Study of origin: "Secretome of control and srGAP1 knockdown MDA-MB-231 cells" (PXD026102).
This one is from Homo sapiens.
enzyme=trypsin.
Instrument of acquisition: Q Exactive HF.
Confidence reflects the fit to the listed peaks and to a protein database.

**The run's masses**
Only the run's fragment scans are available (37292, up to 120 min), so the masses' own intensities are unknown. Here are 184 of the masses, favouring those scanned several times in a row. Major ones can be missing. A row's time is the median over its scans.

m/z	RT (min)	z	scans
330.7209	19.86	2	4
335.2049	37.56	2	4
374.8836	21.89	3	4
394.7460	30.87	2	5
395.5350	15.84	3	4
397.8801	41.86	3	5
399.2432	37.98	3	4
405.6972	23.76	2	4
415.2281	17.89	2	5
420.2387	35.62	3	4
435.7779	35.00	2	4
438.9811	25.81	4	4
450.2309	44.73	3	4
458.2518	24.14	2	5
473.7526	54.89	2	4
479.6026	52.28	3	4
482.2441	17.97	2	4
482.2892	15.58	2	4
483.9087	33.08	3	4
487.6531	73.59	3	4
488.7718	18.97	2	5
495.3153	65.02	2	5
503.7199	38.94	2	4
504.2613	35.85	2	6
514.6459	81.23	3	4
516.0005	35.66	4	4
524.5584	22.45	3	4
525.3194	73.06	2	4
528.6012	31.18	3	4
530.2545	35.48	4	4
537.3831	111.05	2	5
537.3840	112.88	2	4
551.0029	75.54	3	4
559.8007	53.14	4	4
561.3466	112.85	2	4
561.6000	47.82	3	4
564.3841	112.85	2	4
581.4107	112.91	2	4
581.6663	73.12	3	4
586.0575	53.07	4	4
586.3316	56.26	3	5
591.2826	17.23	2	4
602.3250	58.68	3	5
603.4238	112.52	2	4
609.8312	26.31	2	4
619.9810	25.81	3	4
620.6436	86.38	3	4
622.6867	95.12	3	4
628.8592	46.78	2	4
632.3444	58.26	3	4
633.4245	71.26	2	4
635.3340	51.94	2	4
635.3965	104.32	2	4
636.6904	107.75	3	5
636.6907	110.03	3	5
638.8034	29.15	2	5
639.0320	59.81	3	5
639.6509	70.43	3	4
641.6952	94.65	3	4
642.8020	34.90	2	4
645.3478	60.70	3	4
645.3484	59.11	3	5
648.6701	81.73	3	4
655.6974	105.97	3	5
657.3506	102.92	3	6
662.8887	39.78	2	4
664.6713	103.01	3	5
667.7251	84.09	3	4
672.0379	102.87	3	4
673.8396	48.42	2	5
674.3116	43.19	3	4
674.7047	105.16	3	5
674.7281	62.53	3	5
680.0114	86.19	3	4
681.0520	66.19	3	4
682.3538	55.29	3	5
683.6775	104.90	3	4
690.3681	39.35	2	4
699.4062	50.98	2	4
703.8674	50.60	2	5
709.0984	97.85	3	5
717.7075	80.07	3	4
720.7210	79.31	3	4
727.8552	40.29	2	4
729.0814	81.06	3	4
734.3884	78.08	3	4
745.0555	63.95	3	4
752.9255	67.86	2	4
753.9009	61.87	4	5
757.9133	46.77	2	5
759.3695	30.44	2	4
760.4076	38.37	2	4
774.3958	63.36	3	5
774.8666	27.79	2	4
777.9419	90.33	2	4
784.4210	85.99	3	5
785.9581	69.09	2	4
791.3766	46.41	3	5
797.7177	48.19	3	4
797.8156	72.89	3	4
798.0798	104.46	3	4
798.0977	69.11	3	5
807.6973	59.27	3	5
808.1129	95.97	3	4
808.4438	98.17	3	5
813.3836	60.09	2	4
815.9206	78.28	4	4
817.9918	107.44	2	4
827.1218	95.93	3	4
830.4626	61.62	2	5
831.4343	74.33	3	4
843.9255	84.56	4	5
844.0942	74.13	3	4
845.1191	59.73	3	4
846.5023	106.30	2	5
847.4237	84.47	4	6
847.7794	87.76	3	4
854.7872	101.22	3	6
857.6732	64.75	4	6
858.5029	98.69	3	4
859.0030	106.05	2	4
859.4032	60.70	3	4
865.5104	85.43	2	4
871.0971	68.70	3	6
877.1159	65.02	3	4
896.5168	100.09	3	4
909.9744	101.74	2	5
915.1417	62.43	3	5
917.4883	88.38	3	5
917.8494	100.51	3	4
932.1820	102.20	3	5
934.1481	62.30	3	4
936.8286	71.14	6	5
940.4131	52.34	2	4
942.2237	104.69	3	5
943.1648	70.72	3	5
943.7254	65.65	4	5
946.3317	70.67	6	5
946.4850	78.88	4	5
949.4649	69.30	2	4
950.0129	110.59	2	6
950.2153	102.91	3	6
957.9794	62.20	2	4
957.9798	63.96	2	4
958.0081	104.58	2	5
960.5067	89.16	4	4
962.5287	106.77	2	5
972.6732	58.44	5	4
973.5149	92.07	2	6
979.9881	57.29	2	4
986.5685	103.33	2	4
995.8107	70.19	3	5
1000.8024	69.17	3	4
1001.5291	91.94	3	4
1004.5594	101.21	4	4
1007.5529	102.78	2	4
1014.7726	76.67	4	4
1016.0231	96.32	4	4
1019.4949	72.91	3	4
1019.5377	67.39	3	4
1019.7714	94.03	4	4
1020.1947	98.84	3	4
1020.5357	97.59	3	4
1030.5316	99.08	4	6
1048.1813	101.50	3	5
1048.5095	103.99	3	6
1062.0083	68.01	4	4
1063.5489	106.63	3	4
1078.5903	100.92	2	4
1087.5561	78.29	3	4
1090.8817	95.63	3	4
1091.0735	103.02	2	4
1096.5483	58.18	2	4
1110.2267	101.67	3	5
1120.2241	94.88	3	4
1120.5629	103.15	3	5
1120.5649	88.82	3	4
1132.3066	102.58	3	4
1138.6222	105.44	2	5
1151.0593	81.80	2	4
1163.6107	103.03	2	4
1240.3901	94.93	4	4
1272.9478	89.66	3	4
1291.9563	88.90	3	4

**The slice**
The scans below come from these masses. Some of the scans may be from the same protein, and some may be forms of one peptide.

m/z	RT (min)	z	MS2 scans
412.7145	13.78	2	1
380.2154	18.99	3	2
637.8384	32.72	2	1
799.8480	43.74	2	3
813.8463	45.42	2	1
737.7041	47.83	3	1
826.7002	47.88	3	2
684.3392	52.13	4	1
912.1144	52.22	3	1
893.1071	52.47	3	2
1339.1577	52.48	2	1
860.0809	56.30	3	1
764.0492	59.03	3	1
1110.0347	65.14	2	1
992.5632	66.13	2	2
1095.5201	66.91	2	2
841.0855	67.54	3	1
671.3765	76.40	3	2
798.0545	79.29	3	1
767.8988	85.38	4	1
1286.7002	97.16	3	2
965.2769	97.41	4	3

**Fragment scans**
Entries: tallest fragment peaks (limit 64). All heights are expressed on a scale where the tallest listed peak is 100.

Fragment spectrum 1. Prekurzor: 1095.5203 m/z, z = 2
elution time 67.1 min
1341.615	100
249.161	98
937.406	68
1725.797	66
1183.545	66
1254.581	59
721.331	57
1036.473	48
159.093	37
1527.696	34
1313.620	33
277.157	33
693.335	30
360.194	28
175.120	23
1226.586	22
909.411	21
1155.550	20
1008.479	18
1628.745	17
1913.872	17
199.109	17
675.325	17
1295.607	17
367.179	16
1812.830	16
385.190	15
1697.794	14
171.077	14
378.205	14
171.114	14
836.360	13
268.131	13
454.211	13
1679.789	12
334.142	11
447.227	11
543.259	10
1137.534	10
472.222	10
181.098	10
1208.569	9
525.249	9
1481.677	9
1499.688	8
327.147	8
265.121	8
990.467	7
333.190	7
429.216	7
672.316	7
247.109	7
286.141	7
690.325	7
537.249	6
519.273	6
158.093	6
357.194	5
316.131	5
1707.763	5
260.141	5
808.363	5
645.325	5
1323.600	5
Shortlist:
1) IYTSPTWSAFVTDS(fo)SWSAR (confidence 0.40)
2) IYTSPTWSAFVTDSS(fo)WSAR (confidence 0.40)
3) IYTSPTWSAFVT(fo)DSSWSAR (confidence 0.05)
From: Galectin-3-binding protein (LGALS3BP, Q08380)
Peak identities, taking the likeliest candidate:
y12	1341.615
a2	249.161
y8	937.406
y15	1725.797
y10	1183.545
y11	1254.581
y6	721.331
y9	1036.473
imm. W	159.093
y13	1527.696
b2	277.157
b3-H2O	360.194
y1	175.120
y14	1628.745
y17	1913.872
internal PT	199.109
internal PTW-H2O	367.179
y16	1812.830
internal PTW	385.190
b3	378.205
internal PT-CO	171.114
y7	836.360
internal TSP-H2O	268.131
b4-H2O	447.227
internal PTWSA	543.259
internal SPTW	472.222
internal PT-H2O	181.098
internal YT	265.121
y3	333.190
internal YT-H2O	247.109
internal TSP	286.141
internal PTWSAF	690.325
y4	519.273
y1-NH3	158.093
b6-H2O	645.325
y12-H2O	1323.600

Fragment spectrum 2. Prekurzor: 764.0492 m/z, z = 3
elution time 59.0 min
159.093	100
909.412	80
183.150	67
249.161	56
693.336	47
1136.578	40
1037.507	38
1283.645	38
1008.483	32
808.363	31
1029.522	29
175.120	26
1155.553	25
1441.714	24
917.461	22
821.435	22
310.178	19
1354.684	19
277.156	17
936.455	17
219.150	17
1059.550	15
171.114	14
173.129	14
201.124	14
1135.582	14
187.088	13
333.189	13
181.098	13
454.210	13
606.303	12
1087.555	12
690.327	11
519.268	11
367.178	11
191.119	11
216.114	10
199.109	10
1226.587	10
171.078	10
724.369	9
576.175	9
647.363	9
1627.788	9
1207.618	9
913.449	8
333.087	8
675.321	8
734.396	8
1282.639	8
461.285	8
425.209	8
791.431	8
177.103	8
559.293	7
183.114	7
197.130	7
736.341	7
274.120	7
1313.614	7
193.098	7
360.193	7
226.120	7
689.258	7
Shortlist:
1) IYTSPTWSAFVTDSSWSARK (confidence 0.99)
From: Galectin-3-binding protein (LGALS3BP, Q08380)
Peak identities:
imm. W	159.093
a2	249.161
y10	1136.578
y9	1037.507
y11	1283.645
y13	1441.714
y7	821.435
b12	1354.684
b2	277.156
b8	936.455
internal PTWSAF	690.327
y5	647.363
y14	1627.788
y16^2	913.449
y6	734.396
y4	461.285
b3-H2O	360.193

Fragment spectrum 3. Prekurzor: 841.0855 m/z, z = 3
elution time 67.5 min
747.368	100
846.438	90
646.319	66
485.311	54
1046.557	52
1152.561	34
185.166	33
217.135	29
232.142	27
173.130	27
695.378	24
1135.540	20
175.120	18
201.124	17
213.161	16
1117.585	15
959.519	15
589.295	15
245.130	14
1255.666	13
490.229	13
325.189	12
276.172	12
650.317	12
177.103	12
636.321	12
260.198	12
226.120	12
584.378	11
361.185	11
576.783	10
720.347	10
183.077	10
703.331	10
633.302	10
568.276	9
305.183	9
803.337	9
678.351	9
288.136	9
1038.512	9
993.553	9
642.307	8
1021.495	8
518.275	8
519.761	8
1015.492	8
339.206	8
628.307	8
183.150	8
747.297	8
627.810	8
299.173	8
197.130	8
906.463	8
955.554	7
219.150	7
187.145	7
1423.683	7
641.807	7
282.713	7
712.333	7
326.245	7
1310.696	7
Shortlist: unidentified

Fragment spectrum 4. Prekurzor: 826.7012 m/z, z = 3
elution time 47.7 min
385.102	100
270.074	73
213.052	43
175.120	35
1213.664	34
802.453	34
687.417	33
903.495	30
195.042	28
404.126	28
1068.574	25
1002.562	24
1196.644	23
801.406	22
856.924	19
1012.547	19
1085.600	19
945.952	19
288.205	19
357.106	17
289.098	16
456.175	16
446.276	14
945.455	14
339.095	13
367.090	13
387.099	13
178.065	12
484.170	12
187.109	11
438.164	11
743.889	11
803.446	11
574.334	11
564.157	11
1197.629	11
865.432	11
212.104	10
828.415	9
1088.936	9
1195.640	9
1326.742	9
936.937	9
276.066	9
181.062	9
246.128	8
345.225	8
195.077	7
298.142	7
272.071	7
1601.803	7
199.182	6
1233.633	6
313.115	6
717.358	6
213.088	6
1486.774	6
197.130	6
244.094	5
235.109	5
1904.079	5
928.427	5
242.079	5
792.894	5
Shortlist: no reliable match

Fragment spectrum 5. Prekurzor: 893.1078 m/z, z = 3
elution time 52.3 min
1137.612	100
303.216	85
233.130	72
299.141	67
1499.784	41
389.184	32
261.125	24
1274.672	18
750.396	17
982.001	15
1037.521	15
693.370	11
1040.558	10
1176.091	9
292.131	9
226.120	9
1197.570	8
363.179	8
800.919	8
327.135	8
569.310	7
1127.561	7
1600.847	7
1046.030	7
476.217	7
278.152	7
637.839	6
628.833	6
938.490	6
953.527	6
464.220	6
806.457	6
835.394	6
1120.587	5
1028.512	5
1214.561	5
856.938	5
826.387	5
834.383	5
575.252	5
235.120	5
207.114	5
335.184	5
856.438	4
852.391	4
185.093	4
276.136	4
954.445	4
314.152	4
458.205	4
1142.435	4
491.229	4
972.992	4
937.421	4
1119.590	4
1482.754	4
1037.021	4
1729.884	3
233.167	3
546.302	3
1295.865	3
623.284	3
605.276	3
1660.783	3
Shortlist:
1) YYPYQSFQTPQHPSFLFQDKR (confidence 0.99)
From: Galectin-3-binding protein (LGALS3BP, Q08380)
Peak identities:
y9	1137.612
y2	303.216
internal YP-CO	233.130
a2	299.141
y12	1499.784
internal PYQ	389.184
internal YP	261.125
y10	1274.672
y12^2	750.396
y16^2	982.001
y17-NH3^2	1037.521
y5	693.370
y8	1040.558
y19^2	1176.091
internal YQ	292.131
internal PQ	226.120
internal PQH	363.179
y13^2	800.919
b2	327.135
y9^2	569.310
y18^2	1127.561
y17^2	1046.030
internal PYQS	476.217
y10^2	637.839
y10-H2O^2	628.833
y15^2	938.490
y7	953.527
internal SFQT	464.220
y6	806.457
y9-NH3	1120.587
y14-NH3^2 isotope	856.938
internal HP	235.120
y14-NH3^2	856.438
internal PS	185.093
internal FQ	276.136
internal QSFQ	491.229
y16-H2O^2	972.992
y12-NH3	1482.754
y17-H2O^2	1037.021
y4	546.302
internal PYQSF	623.284

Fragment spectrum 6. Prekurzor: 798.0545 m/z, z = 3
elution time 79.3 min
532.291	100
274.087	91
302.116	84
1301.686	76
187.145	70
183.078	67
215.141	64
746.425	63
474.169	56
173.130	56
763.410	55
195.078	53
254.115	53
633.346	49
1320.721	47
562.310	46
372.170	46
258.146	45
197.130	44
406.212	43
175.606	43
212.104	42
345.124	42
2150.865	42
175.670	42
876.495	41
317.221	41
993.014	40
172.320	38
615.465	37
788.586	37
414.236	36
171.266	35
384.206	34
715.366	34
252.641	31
Shortlist:
1) (ac)-AC(cam)AEFSFHVPSLEELAGVMQK (confidence 0.90)
From: Ester hydrolase C11orf54 (C11orf54, Q9H0W9)
Peak identities:
b2	274.087
y12	1301.686
y7	746.425
b4	474.169
y6	633.346
y5	562.310
internal SFH	372.170
y2-NH3	258.146
y3	406.212
b3	345.124
internal FHV	384.206

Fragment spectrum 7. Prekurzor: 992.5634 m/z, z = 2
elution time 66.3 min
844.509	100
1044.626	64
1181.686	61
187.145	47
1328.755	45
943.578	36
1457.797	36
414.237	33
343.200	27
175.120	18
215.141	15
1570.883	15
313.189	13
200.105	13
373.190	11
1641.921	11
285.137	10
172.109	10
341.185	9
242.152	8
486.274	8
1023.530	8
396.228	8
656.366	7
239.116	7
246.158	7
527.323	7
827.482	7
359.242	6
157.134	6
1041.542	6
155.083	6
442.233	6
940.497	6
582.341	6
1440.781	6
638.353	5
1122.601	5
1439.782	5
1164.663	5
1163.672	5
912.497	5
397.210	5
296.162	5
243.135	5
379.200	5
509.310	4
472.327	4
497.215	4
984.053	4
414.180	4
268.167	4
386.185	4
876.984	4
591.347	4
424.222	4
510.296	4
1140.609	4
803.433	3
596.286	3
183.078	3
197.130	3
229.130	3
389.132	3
Shortlist:
1) TLQALEFHTVPFQLLAR (confidence 0.99)
From: Galectin-3-binding protein (LGALS3BP, Q08380)
Peak identities:
y7	844.509
y9	1044.626
y10	1181.686
a2	187.145
y11	1328.755
y8	943.578
y12	1457.797
b4	414.237
b3	343.200
y1	175.120
b2	215.141
y13	1570.883
internal LQA	313.189
internal QA	200.105
internal PFQ	373.190
y14	1641.921
internal FH	285.137
internal QA-CO	172.109
internal LQ	242.152
internal PFQL	486.274
b9-H2O	1023.530
b4-H2O	396.228
b6	656.366
internal HT	239.116
y2	246.158
b5	527.323
y7-NH3	827.482
y3	359.242
b9	1041.542
internal QALE	442.233
b8	940.497
y10-H2O^2	582.341
y12-NH3	1440.781
b6-H2O	638.353
b10-H2O	1122.601
y12-H2O	1439.782
y10-NH3	1164.663
y10-H2O	1163.672
a8	912.497
b4-NH3	397.210
internal LE	243.135
b5-H2O	509.310
y4	472.327
parent-NH3^2	984.053
internal EFH	414.180
internal FHT	386.185
y15-NH3^2	876.984
y10^2	591.347
b5-NH3	510.296
b10	1140.609
b7	803.433
b2-H2O	197.130
y2-NH3	229.130

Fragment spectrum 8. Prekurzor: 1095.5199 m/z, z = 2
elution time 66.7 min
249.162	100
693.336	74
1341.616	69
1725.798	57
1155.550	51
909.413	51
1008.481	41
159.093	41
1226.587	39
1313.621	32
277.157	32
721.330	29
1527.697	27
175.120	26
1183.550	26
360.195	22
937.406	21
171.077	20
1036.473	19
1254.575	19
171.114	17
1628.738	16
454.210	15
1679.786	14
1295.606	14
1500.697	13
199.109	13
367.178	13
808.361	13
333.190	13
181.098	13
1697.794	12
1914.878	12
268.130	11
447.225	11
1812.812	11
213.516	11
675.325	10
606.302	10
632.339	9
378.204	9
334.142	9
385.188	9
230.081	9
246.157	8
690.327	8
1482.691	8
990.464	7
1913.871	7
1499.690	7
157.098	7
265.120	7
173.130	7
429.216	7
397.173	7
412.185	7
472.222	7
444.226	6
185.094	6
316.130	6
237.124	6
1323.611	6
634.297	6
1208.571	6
Relative to scan 2, the neutral mass is about 100.10 Da lighter. The peaks in common include scan 2's b2. Shifted by that mass: that scan's y13 to 1341.616 (y12 here), y14 to 1527.697 (y13 here).
Shortlist:
1) IYTSPTWS(fo)AFVTDSSWSAR (confidence 0.85)
From: Galectin-3-binding protein (LGALS3BP, Q08380)
Peak identities:
a2	249.162
y6	693.336
y12	1341.616
y15	1725.798
y10	1155.550
y8	909.413
y9	1008.481
imm. W	159.093
y11	1226.587
b2	277.157
y13	1527.697
y1	175.120
b3-H2O	360.195
internal PT-CO	171.114
y14	1628.738
internal PT	199.109
internal PTW-H2O	367.178
y7	808.361
y3	333.190
internal PT-H2O	181.098
y17 isotope	1914.878
b4-H2O	447.225
y6-H2O	675.325
y5	606.302
b3	378.204
internal S(fo)AF	334.142
internal PTW	385.188
y2	246.157
y9-H2O	990.464
y17	1913.871
internal SP-CO	157.098
internal YT	265.120
internal SPTW	472.222
internal SP	185.094
internal S(fo)AF-H2O	316.130
internal YT-CO	237.124
y12-H2O	1323.611
y11-H2O	1208.571

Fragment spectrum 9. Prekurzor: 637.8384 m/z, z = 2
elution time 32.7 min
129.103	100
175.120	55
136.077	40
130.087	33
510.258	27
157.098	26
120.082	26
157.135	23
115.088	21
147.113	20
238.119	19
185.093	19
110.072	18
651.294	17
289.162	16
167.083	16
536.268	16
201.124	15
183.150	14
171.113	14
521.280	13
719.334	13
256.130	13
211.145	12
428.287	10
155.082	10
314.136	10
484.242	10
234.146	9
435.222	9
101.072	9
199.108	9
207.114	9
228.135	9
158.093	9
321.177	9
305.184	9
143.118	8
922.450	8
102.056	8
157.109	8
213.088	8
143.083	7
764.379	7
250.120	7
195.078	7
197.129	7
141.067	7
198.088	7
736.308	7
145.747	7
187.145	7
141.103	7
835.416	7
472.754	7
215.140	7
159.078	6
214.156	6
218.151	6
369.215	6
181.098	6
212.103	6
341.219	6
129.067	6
Shortlist:
1) AAIPSALDTNSSK (confidence 0.99)
From: Galectin-3-binding protein (LGALS3BP, Q08380)
Peak identities:
y1-H2O	129.103
y1-NH3	130.087
y10^2	510.258
a2	115.088
y1	147.113
internal PSA-H2O	238.119
y6	651.294
y5	536.268
internal PSA	256.130
internal PSALD	484.242
y2	234.146
y4	435.222
y3	321.177
y9	922.450
b2	143.083
y7	764.379
y8	835.416
internal AIPS	369.215

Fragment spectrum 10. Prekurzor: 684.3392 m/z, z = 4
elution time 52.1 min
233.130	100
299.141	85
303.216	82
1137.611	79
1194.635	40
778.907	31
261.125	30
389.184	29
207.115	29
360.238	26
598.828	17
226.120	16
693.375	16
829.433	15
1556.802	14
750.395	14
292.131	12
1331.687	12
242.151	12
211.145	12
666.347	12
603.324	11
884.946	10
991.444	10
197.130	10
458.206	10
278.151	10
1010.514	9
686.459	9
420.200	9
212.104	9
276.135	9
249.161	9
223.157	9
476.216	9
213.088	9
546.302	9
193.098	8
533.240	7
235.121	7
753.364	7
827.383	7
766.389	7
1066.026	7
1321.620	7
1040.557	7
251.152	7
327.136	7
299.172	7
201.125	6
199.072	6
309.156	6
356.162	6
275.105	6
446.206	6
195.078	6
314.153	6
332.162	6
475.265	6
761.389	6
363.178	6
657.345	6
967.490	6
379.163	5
Shortlist:
1) YYPYQSFQTPQH(cam)PSFLFQDKR (confidence 0.45)
2) YYPYQSFQTPQHPSFLFQD(cam)KR (confidence 0.15)
3) YYPYQSFQTPQHPSFLFQDK(cam)R (confidence 0.15)
From: Galectin-3-binding protein (LGALS3BP, Q08380), if the peptide is right
Peak identities, taking the likeliest candidate:
a2	299.141
y2	303.216
y9	1137.611
y12^2	778.907
internal PYQ	389.184
y5	693.375
y13^2	829.433
y12	1556.802
y10	1331.687
y10^2	666.347
y14-NH3^2	884.946
y16^2	1010.514
internal PQH(cam)	420.200
internal PYQS	476.216
y4	546.302
y17-NH3^2	1066.026
y8	1040.557
b2	327.136
internal PSF-H2O	314.153
internal PSF	332.162
y10-H2O^2	657.345
internal YQS	379.163

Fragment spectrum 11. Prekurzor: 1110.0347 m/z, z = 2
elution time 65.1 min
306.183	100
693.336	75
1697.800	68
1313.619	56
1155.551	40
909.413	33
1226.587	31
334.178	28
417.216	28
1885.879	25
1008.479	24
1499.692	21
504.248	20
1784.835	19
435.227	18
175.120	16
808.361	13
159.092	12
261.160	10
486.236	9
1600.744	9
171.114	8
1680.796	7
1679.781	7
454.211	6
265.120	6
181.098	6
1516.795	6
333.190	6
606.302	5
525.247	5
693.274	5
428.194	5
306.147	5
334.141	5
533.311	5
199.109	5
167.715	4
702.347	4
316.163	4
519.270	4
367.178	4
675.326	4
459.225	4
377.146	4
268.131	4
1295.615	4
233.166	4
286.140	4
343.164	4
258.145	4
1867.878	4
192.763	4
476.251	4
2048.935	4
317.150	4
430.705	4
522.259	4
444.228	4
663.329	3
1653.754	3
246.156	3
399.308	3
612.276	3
Compared with scan 8, this peptide measures about 29.03 Da heavier. The peaks in common include that scan's y3, y5, y6, y7, y8, y9, y10 and y11.
Shortlist:
1) (cam)-IYTSPTWSAFVTDSSWSAR (confidence 0.85)
From: Galectin-3-binding protein (LGALS3BP, Q08380)
Peak identities:
a2	306.183
y6	693.336
y15	1697.800
y12	1313.619
y10	1155.551
y8	909.413
y11	1226.587
b2	334.178
b3-H2O	417.216
y17	1885.879
y9	1008.479
y13	1499.692
b4-H2O	504.248
y16	1784.835
b3	435.227
y1	175.120
y7	808.361
imm. W	159.092
y14	1600.744
b1	171.114
y15-H2O isotope	1680.796
y15-H2O	1679.781
internal YT	265.120
internal PT-H2O	181.098
y3	333.190
y5	606.302
internal SAF	306.147
internal PT	199.109
b6-H2O	702.347
y4	519.270
y6-H2O	675.326
internal TSP-H2O	268.131
y12-H2O	1295.615
internal TSP	286.140
y17-H2O	1867.878
y18	2048.935
b4	522.259
y2	246.156

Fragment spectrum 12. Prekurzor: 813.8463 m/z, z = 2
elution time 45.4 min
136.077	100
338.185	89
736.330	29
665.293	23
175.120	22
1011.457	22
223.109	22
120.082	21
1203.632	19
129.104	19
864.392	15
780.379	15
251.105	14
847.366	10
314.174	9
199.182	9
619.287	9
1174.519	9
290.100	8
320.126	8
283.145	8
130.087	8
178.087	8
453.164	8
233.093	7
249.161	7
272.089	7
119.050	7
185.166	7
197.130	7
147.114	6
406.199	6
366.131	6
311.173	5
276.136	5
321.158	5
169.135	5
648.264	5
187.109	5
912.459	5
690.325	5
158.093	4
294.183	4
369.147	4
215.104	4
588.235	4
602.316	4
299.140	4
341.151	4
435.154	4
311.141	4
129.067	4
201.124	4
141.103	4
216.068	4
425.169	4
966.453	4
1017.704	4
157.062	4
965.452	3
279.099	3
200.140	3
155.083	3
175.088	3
Shortlist:
1) YSSDYFQAPS(fo)DYR (confidence 0.85)
From: Galectin-3-binding protein (LGALS3BP, Q08380)
Peak identities:
imm. Y	136.077
y2	338.185
y6	736.330
y5	665.293
y1	175.120
y8	1011.457
a2	223.109
imm. F	120.082
y7	864.392
b2	251.105
y7-NH3	847.366
y9	1174.519
internal SSD	290.100
b3-H2O	320.126
internal YF-CO	283.145
b4	453.164
b2-H2O	233.093
internal SSD-H2O	272.089
internal SDY	366.131
internal FQ	276.136
y2-NH3	321.158
y5-NH3	648.264
y1-NH3	158.093
b4-H2O	435.154
internal YF	311.141
a4	425.169
internal DY	279.099

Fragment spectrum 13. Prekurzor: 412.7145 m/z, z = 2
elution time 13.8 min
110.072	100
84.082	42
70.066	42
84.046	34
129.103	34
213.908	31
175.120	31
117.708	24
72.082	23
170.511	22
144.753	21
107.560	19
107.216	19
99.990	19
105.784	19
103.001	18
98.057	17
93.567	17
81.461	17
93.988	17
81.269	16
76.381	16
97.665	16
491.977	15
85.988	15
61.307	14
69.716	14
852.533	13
Shortlist: none found

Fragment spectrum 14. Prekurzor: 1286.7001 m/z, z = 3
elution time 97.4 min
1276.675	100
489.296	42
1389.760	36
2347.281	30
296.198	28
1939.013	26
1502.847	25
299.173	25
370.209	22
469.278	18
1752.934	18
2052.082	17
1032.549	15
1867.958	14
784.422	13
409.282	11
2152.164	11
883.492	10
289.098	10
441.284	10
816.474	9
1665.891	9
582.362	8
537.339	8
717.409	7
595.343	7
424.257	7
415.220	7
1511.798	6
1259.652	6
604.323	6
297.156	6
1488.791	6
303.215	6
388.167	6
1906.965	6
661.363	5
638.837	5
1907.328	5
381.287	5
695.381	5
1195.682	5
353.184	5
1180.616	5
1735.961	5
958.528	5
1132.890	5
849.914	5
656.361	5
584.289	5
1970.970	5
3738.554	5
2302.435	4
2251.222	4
Shortlist:
1) LGQAVLSDVLQAGC(cam)VPVVIADSYILPFSEVLDWKR (confidence 0.99)
From: Exostosin-2 (EXT2, Q93063)
Peak identities:
y10	1276.675
y3	489.296
y11	1389.760
y20	2347.281
internal VPV	296.198
y16	1939.013
y12	1502.847
b3	299.173
b4	370.209
b5	469.278
y14	1752.934
y17	2052.082
y8	1032.549
y15	1867.958
b8	784.422
internal PVVI	409.282
b9	883.492
internal AGC(cam)	289.098
a5	441.284
y6	816.474
y13	1665.891
b6	582.362
y5	717.409
internal PVVIAD	595.343
internal VLSD	415.220
b15	1511.798
y10-NH3	1259.652
y4	604.323
y2	303.215
internal AGC(cam)V	388.167
y10^2	638.837
y11^2	695.381
b12	1195.682
b4-NH3	353.184

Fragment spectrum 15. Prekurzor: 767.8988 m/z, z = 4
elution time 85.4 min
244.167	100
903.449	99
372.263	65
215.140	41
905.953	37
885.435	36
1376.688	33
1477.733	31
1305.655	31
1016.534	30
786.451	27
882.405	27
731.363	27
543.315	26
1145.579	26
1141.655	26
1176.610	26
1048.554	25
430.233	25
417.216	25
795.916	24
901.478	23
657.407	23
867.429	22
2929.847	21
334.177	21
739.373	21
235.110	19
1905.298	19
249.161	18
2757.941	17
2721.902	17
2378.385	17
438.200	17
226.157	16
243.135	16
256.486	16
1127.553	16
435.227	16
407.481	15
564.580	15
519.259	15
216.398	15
Shortlist:
1) N(deam)GSTLKETAIELGYLTAEQFDEWVKPK (confidence 0.95)
From: Fumarate hydratase, mitochondrial (FH, P07954)
Peak identities:
y2	244.167
b9	903.449
y3	372.263
internal TL	215.140
y15^2	905.953
b9-H2O	885.435
y11	1376.688
y12	1477.733
y10	1305.655
b10	1016.534
y6	786.451
b7	731.363
b11	1145.579
y9	1176.610
y8	1048.554
internal KETA	430.233
y13^2	795.916
y7	901.478
y5	657.407
internal LGY	334.177
y12^2	739.373
y2-H2O	226.157
internal IE	243.135
b11-H2O	1127.553
internal GYLT	435.227

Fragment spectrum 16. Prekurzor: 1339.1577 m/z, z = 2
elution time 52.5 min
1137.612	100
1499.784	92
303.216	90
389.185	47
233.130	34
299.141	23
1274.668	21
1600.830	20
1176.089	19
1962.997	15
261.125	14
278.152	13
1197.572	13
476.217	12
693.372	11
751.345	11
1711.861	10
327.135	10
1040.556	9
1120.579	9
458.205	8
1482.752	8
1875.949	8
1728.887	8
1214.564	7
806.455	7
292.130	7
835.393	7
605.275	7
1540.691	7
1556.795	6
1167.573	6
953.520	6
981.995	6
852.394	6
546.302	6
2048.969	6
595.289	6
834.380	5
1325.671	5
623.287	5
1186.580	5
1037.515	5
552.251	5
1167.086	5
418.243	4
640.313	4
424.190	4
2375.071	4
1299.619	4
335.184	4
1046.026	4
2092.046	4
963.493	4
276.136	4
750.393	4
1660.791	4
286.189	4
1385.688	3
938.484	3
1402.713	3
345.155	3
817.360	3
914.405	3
Same neutral mass as scan 5, at another charge and at about the same time. Recurring here: scan 5's y9, y10, y12, y12^2, y15^2, y16^2, y17^2 and y19^2.
Shortlist:
1) YYPYQSFQTPQHPSFLFQDKR (confidence 0.99)
From: Galectin-3-binding protein (LGALS3BP, Q08380)
Peak identities:
y9	1137.612
y12	1499.784
y2	303.216
internal PYQ	389.185
internal YP-CO	233.130
a2	299.141
y10	1274.668
y13	1600.830
y19^2	1176.089
y16	1962.997
internal YP	261.125
internal PYQS	476.217
y5	693.372
internal PYQSFQ	751.345
y14-NH3	1711.861
b2	327.135
y8	1040.556
y9-NH3	1120.579
y12-NH3	1482.752
y15	1875.949
y14	1728.887
y6	806.455
internal YQ	292.130
b12	1540.691
y19-NH3^2	1167.573
y7	953.520
y16^2	981.995
y4	546.302
internal PYQSF	623.287
y17-NH3^2	1037.515
internal YPYQ	552.251
y19-H2O^2	1167.086
y3	418.243
b3	424.190
b19	2375.071
y17^2	1046.026
internal FQ	276.136
y12^2	750.393
y2-NH3	286.189
y11-NH3	1385.688
y15^2	938.484
y11	1402.713

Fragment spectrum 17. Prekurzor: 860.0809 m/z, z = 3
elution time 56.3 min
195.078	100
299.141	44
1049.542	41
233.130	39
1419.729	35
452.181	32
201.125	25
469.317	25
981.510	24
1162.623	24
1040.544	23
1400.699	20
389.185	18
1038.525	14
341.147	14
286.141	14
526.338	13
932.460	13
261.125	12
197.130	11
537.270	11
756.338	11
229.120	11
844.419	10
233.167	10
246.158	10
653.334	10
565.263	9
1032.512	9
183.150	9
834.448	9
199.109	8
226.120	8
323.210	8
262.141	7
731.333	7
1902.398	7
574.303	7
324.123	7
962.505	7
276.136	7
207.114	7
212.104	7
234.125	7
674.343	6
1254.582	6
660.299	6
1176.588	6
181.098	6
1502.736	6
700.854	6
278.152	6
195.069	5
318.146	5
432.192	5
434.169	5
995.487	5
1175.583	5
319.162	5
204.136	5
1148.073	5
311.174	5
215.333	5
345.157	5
Shortlist:
1) YYPYQSFQTPQH(cam)PSFLFQDK (confidence 0.35)
From: Galectin-3-binding protein (LGALS3BP, Q08380), if the peptide is right
Peak identities:
a2	299.141
y8	981.510
y11	1400.699
y15^2	932.460
y4	537.270
y2	262.141
y9 isotope	1176.588
y11^2	700.854
y9	1175.583

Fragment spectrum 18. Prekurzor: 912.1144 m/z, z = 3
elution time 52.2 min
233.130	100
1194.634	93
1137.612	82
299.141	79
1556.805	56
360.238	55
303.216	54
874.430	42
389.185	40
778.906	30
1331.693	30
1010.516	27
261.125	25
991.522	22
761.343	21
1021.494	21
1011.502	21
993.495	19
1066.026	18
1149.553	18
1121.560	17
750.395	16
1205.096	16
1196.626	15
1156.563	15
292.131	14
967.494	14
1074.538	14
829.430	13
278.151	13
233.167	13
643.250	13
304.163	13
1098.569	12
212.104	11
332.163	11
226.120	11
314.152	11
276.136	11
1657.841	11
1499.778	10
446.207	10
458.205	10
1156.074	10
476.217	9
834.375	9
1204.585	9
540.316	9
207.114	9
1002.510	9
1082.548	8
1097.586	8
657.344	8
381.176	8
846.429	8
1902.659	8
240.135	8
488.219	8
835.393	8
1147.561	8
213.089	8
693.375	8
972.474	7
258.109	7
Shortlist:
1) YYPYQSFQTPQHPSFLFQDK(cam)R (confidence 0.40)
2) YYPYQSFQTPQHPSFLFQD(cam)KR (confidence 0.30)
From: Galectin-3-binding protein (LGALS3BP, Q08380), if the peptide is right
Peak identities, taking the likeliest candidate:
y9	1194.634
a2	299.141
y12	1556.805
y2	360.238
internal PYQ	389.185
y12^2	778.906
y10	1331.693
y16^2	1010.516
y17-NH3^2	1066.026
y5	750.395
y17^2	1074.538
y13^2	829.430
internal PSF	332.163
internal PSF-H2O	314.152
y13	1657.841
y18^2	1156.074
internal PYQS	476.217
y8	1097.586
y10-H2O^2	657.344
y18-NH3^2	1147.561

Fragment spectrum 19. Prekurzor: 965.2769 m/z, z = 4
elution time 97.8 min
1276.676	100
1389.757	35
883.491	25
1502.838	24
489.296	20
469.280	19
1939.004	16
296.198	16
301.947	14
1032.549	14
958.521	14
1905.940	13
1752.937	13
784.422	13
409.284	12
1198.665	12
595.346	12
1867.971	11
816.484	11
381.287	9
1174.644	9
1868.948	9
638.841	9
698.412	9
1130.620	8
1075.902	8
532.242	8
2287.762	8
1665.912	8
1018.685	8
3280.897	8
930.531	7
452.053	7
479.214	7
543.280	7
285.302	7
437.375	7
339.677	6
The same neutral mass as scan 14, in a different charge state and at about the same time. The peaks in common include that scan's y10, y10^2, y11, y12, y13, y14, y15 and y16.
Shortlist:
1) LGQAVLSDVLQAGC(cam)VPVVIADSYILPFSEVLDWKR (confidence 0.90)
From: Exostosin-2 (EXT2, Q93063)
Peak identities:
y10	1276.676
y11	1389.757
b9	883.491
y12	1502.838
y3	489.296
b5	469.280
y16	1939.004
internal VPV	296.198
y8	1032.549
y14	1752.937
b8	784.422
internal PVVI	409.284
internal PVVIAD	595.346
y15	1867.971
y6	816.484
y10^2	638.841
y13	1665.912
internal DSYI	479.214

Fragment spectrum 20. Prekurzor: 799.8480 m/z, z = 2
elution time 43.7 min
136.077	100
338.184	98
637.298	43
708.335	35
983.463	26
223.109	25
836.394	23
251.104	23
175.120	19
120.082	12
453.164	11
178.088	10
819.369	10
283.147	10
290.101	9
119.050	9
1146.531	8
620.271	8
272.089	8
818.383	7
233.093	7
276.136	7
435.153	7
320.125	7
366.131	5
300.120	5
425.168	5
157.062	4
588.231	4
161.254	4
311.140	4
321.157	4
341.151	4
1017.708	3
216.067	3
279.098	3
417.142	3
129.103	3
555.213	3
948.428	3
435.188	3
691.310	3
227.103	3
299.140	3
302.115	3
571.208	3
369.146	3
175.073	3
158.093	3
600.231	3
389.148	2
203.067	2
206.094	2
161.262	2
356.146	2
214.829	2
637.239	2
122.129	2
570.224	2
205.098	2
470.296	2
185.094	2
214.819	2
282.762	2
Against scan 12, the neutral mass is about 28.00 Da lighter. Shared peaks include that scan's b2, b4, y1 and y2. Shifted by that mass: scan 12's y5 to 637.298, y6 to 708.335, y7 to 836.394, y8 to 983.463, y9 to 1146.531.
Shortlist:
1) YSSDYFQAPSDYR (confidence 0.99)
From: Galectin-3-binding protein (LGALS3BP, Q08380)
Peak identities:
imm. Y	136.077
y2	338.184
y5	637.298
y6	708.335
y8	983.463
a2	223.109
y7	836.394
b2	251.104
y1	175.120
imm. F	120.082
b4	453.164
y7-NH3	819.369
internal YF-CO	283.147
internal SSD	290.101
y9	1146.531
y5-NH3	620.271
internal SSD-H2O	272.089
y7-H2O	818.383
b2-H2O	233.093
internal FQ	276.136
b4-H2O	435.153
b3-H2O	320.125
internal SDY	366.131
internal PSD	300.120
a4	425.168
internal SS-H2O	157.062
internal YF	311.140
y2-NH3	321.157
internal DY	279.098
y6-NH3	691.310
internal SS	175.073
y1-NH3	158.093
internal SD	203.067
internal PS	185.094

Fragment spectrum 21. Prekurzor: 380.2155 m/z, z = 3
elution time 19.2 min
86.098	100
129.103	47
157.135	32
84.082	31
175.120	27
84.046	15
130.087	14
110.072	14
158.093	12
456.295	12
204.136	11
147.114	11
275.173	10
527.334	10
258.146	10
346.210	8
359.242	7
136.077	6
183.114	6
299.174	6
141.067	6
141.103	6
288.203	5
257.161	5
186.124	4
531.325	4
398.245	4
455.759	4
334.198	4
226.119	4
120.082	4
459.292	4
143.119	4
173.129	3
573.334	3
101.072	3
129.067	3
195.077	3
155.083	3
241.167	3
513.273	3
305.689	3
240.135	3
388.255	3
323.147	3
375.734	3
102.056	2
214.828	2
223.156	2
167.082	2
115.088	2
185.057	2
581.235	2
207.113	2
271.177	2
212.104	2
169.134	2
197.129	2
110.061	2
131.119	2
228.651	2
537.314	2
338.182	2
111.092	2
Shortlist:
1) LEATGGPIPQR (confidence 0.95)
From: Centrosome-associated protein CEP250 (CEP250, Q9BV73)
Peak identities:
imm. L/I	86.098
y1	175.120
imm. E-H2O	84.046
y1-NH3	158.093
y4^2	257.161
y6^2	334.198
imm. Q	101.072
y10^2	513.273
y5^2	305.689
imm. E	102.056
internal GGP	212.104

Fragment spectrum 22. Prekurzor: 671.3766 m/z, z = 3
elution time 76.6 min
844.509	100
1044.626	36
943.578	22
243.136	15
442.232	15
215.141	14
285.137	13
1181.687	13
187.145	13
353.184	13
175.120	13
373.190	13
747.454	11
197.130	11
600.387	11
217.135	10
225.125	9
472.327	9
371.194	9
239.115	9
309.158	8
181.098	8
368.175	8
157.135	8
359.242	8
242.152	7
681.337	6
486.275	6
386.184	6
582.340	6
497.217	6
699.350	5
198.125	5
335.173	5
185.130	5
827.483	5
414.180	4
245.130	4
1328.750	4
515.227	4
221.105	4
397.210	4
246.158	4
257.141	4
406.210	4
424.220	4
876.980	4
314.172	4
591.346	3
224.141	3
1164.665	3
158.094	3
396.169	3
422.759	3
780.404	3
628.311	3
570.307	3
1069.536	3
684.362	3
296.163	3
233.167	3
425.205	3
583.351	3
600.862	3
Against scan 7, the neutral mass is about 28.00 Da heavier. Shared peaks include scan 7's y3, y4, y7, y8, y9, y10, y10^2 and y11. Moved by the same mass: that scan's b2 to 243.136, b3 to 371.194, b4 to 442.232, b6 to 684.362, b9 to 1069.536.
Shortlist:
1) (fo)-TLQALEFHTVPFQLLAR (confidence 0.80)
2) T(fo)LQALEFHTVPFQLLAR (confidence 0.05)
From: Galectin-3-binding protein (LGALS3BP, Q08380)
Peak identities, taking the likeliest candidate:
y7	844.509
y9	1044.626
y8	943.578
b2	243.136
b4	442.232
a2	215.141
internal FH	285.137
y10	1181.687
b3-H2O	353.184
y1	175.120
internal PFQ	373.190
y6	747.454
internal VP	197.130
y5	600.387
internal PF-CO	217.135
b2-H2O	225.125
y4	472.327
b3	371.194
internal HT	239.115
internal FHT-H2O	368.175
internal AL-CO	157.135
y3	359.242
internal LQ	242.152
internal PFQL	486.275
internal FHT	386.184
y10-H2O^2	582.340
internal AL	185.130
y7-NH3	827.483
internal EFH	414.180
internal PF	245.130
y11	1328.750
internal EFHT	515.227
internal HT-H2O	221.105
y2	246.158
internal FH-CO	257.141
b4-H2O	424.220
y15-NH3^2	876.980
internal ALE	314.172
y10^2	591.346
y10-NH3	1164.665
y1-NH3	158.094
internal EFH-H2O	396.169
y7^2	422.759
b9	1069.536
b6	684.362
internal ALE-H2O	296.163
b4-NH3	425.205

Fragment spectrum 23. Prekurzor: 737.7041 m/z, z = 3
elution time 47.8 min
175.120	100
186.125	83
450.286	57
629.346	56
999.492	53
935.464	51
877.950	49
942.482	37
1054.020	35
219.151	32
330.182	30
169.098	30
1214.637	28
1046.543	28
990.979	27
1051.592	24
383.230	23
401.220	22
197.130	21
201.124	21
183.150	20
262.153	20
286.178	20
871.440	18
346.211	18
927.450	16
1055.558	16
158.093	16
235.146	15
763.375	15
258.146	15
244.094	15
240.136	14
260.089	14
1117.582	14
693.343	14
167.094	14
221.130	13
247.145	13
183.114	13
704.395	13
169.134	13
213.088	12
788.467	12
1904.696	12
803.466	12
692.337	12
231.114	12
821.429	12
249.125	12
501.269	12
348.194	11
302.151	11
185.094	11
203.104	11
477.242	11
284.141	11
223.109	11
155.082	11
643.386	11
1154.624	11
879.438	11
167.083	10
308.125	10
Shortlist:
1) NVQDNC(cam)C(cam)LRPLYIDFKR (confidence 0.90)
From: Transforming growth factor beta-2 proprotein (TGFB2, P61812)
Peak identities:
y1	175.120
a2	186.125
y3	450.286
y15^2	999.492
y14^2	935.464
y13^2	877.950
y15-NH3^2	990.979
y8	1051.592
y1-NH3	158.093

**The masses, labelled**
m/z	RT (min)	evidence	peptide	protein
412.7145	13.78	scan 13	no label	-
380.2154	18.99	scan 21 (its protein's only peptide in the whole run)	LEATGGPIPQR	CEP250 (rests on one peptide)
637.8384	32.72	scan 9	AAIPSALDTNSSK	LGALS3BP
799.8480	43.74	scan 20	YSSDYFQAPSDYR	LGALS3BP
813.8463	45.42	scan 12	YSSDYFQAPS(fo)DYR	LGALS3BP
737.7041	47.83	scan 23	NVQDNC(cam)C(cam)LRPLYIDFKR	TGFB2
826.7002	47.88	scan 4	no label	-
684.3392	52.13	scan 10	YYPYQSFQTPQH(cam)PSFLFQDKR (only a guess)	LGALS3BP, if the peptide is right
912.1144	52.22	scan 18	YYPYQSFQTPQHPSFLFQDK(cam)R (only a guess)	LGALS3BP, if the peptide is right
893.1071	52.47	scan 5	YYPYQSFQTPQHPSFLFQDKR	LGALS3BP
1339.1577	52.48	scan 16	YYPYQSFQTPQHPSFLFQDKR	LGALS3BP
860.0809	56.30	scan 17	YYPYQSFQTPQH(cam)PSFLFQDK (only a guess)	LGALS3BP, if the peptide is right
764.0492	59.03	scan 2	IYTSPTWSAFVTDSSWSARK	LGALS3BP
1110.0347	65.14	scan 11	(cam)-IYTSPTWSAFVTDSSWSAR	LGALS3BP
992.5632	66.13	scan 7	TLQALEFHTVPFQLLAR	LGALS3BP
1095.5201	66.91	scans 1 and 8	IYTSPTWS(fo)AFVTDSSWSAR	LGALS3BP
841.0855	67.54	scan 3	no label	-
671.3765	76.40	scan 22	(fo)-TLQALEFHTVPFQLLAR (site uncertain)	LGALS3BP
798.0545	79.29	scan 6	(ac)-AC(cam)AEFSFHVPSLEELAGVMQK	C11orf54
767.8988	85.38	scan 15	N(deam)GSTLKETAIELGYLTAEQFDEWVKPK	FH
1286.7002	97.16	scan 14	LGQAVLSDVLQAGC(cam)VPVVIADSYILPFSEVLDWKR	EXT2
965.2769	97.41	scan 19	LGQAVLSDVLQAGC(cam)VPVVIADSYILPFSEVLDWKR	EXT2

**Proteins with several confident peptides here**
- Scans 1, 2, 5, 7, 8, 9, 11, 12, 16, 20 and 22: 6 peptides of Galectin-3-binding protein (LGALS3BP, Q08380). These scans cover residues 377-393, 408-427, 442-475 and 542-554 of its 585 residues. Scans 10, 17 and 18 may belong here too.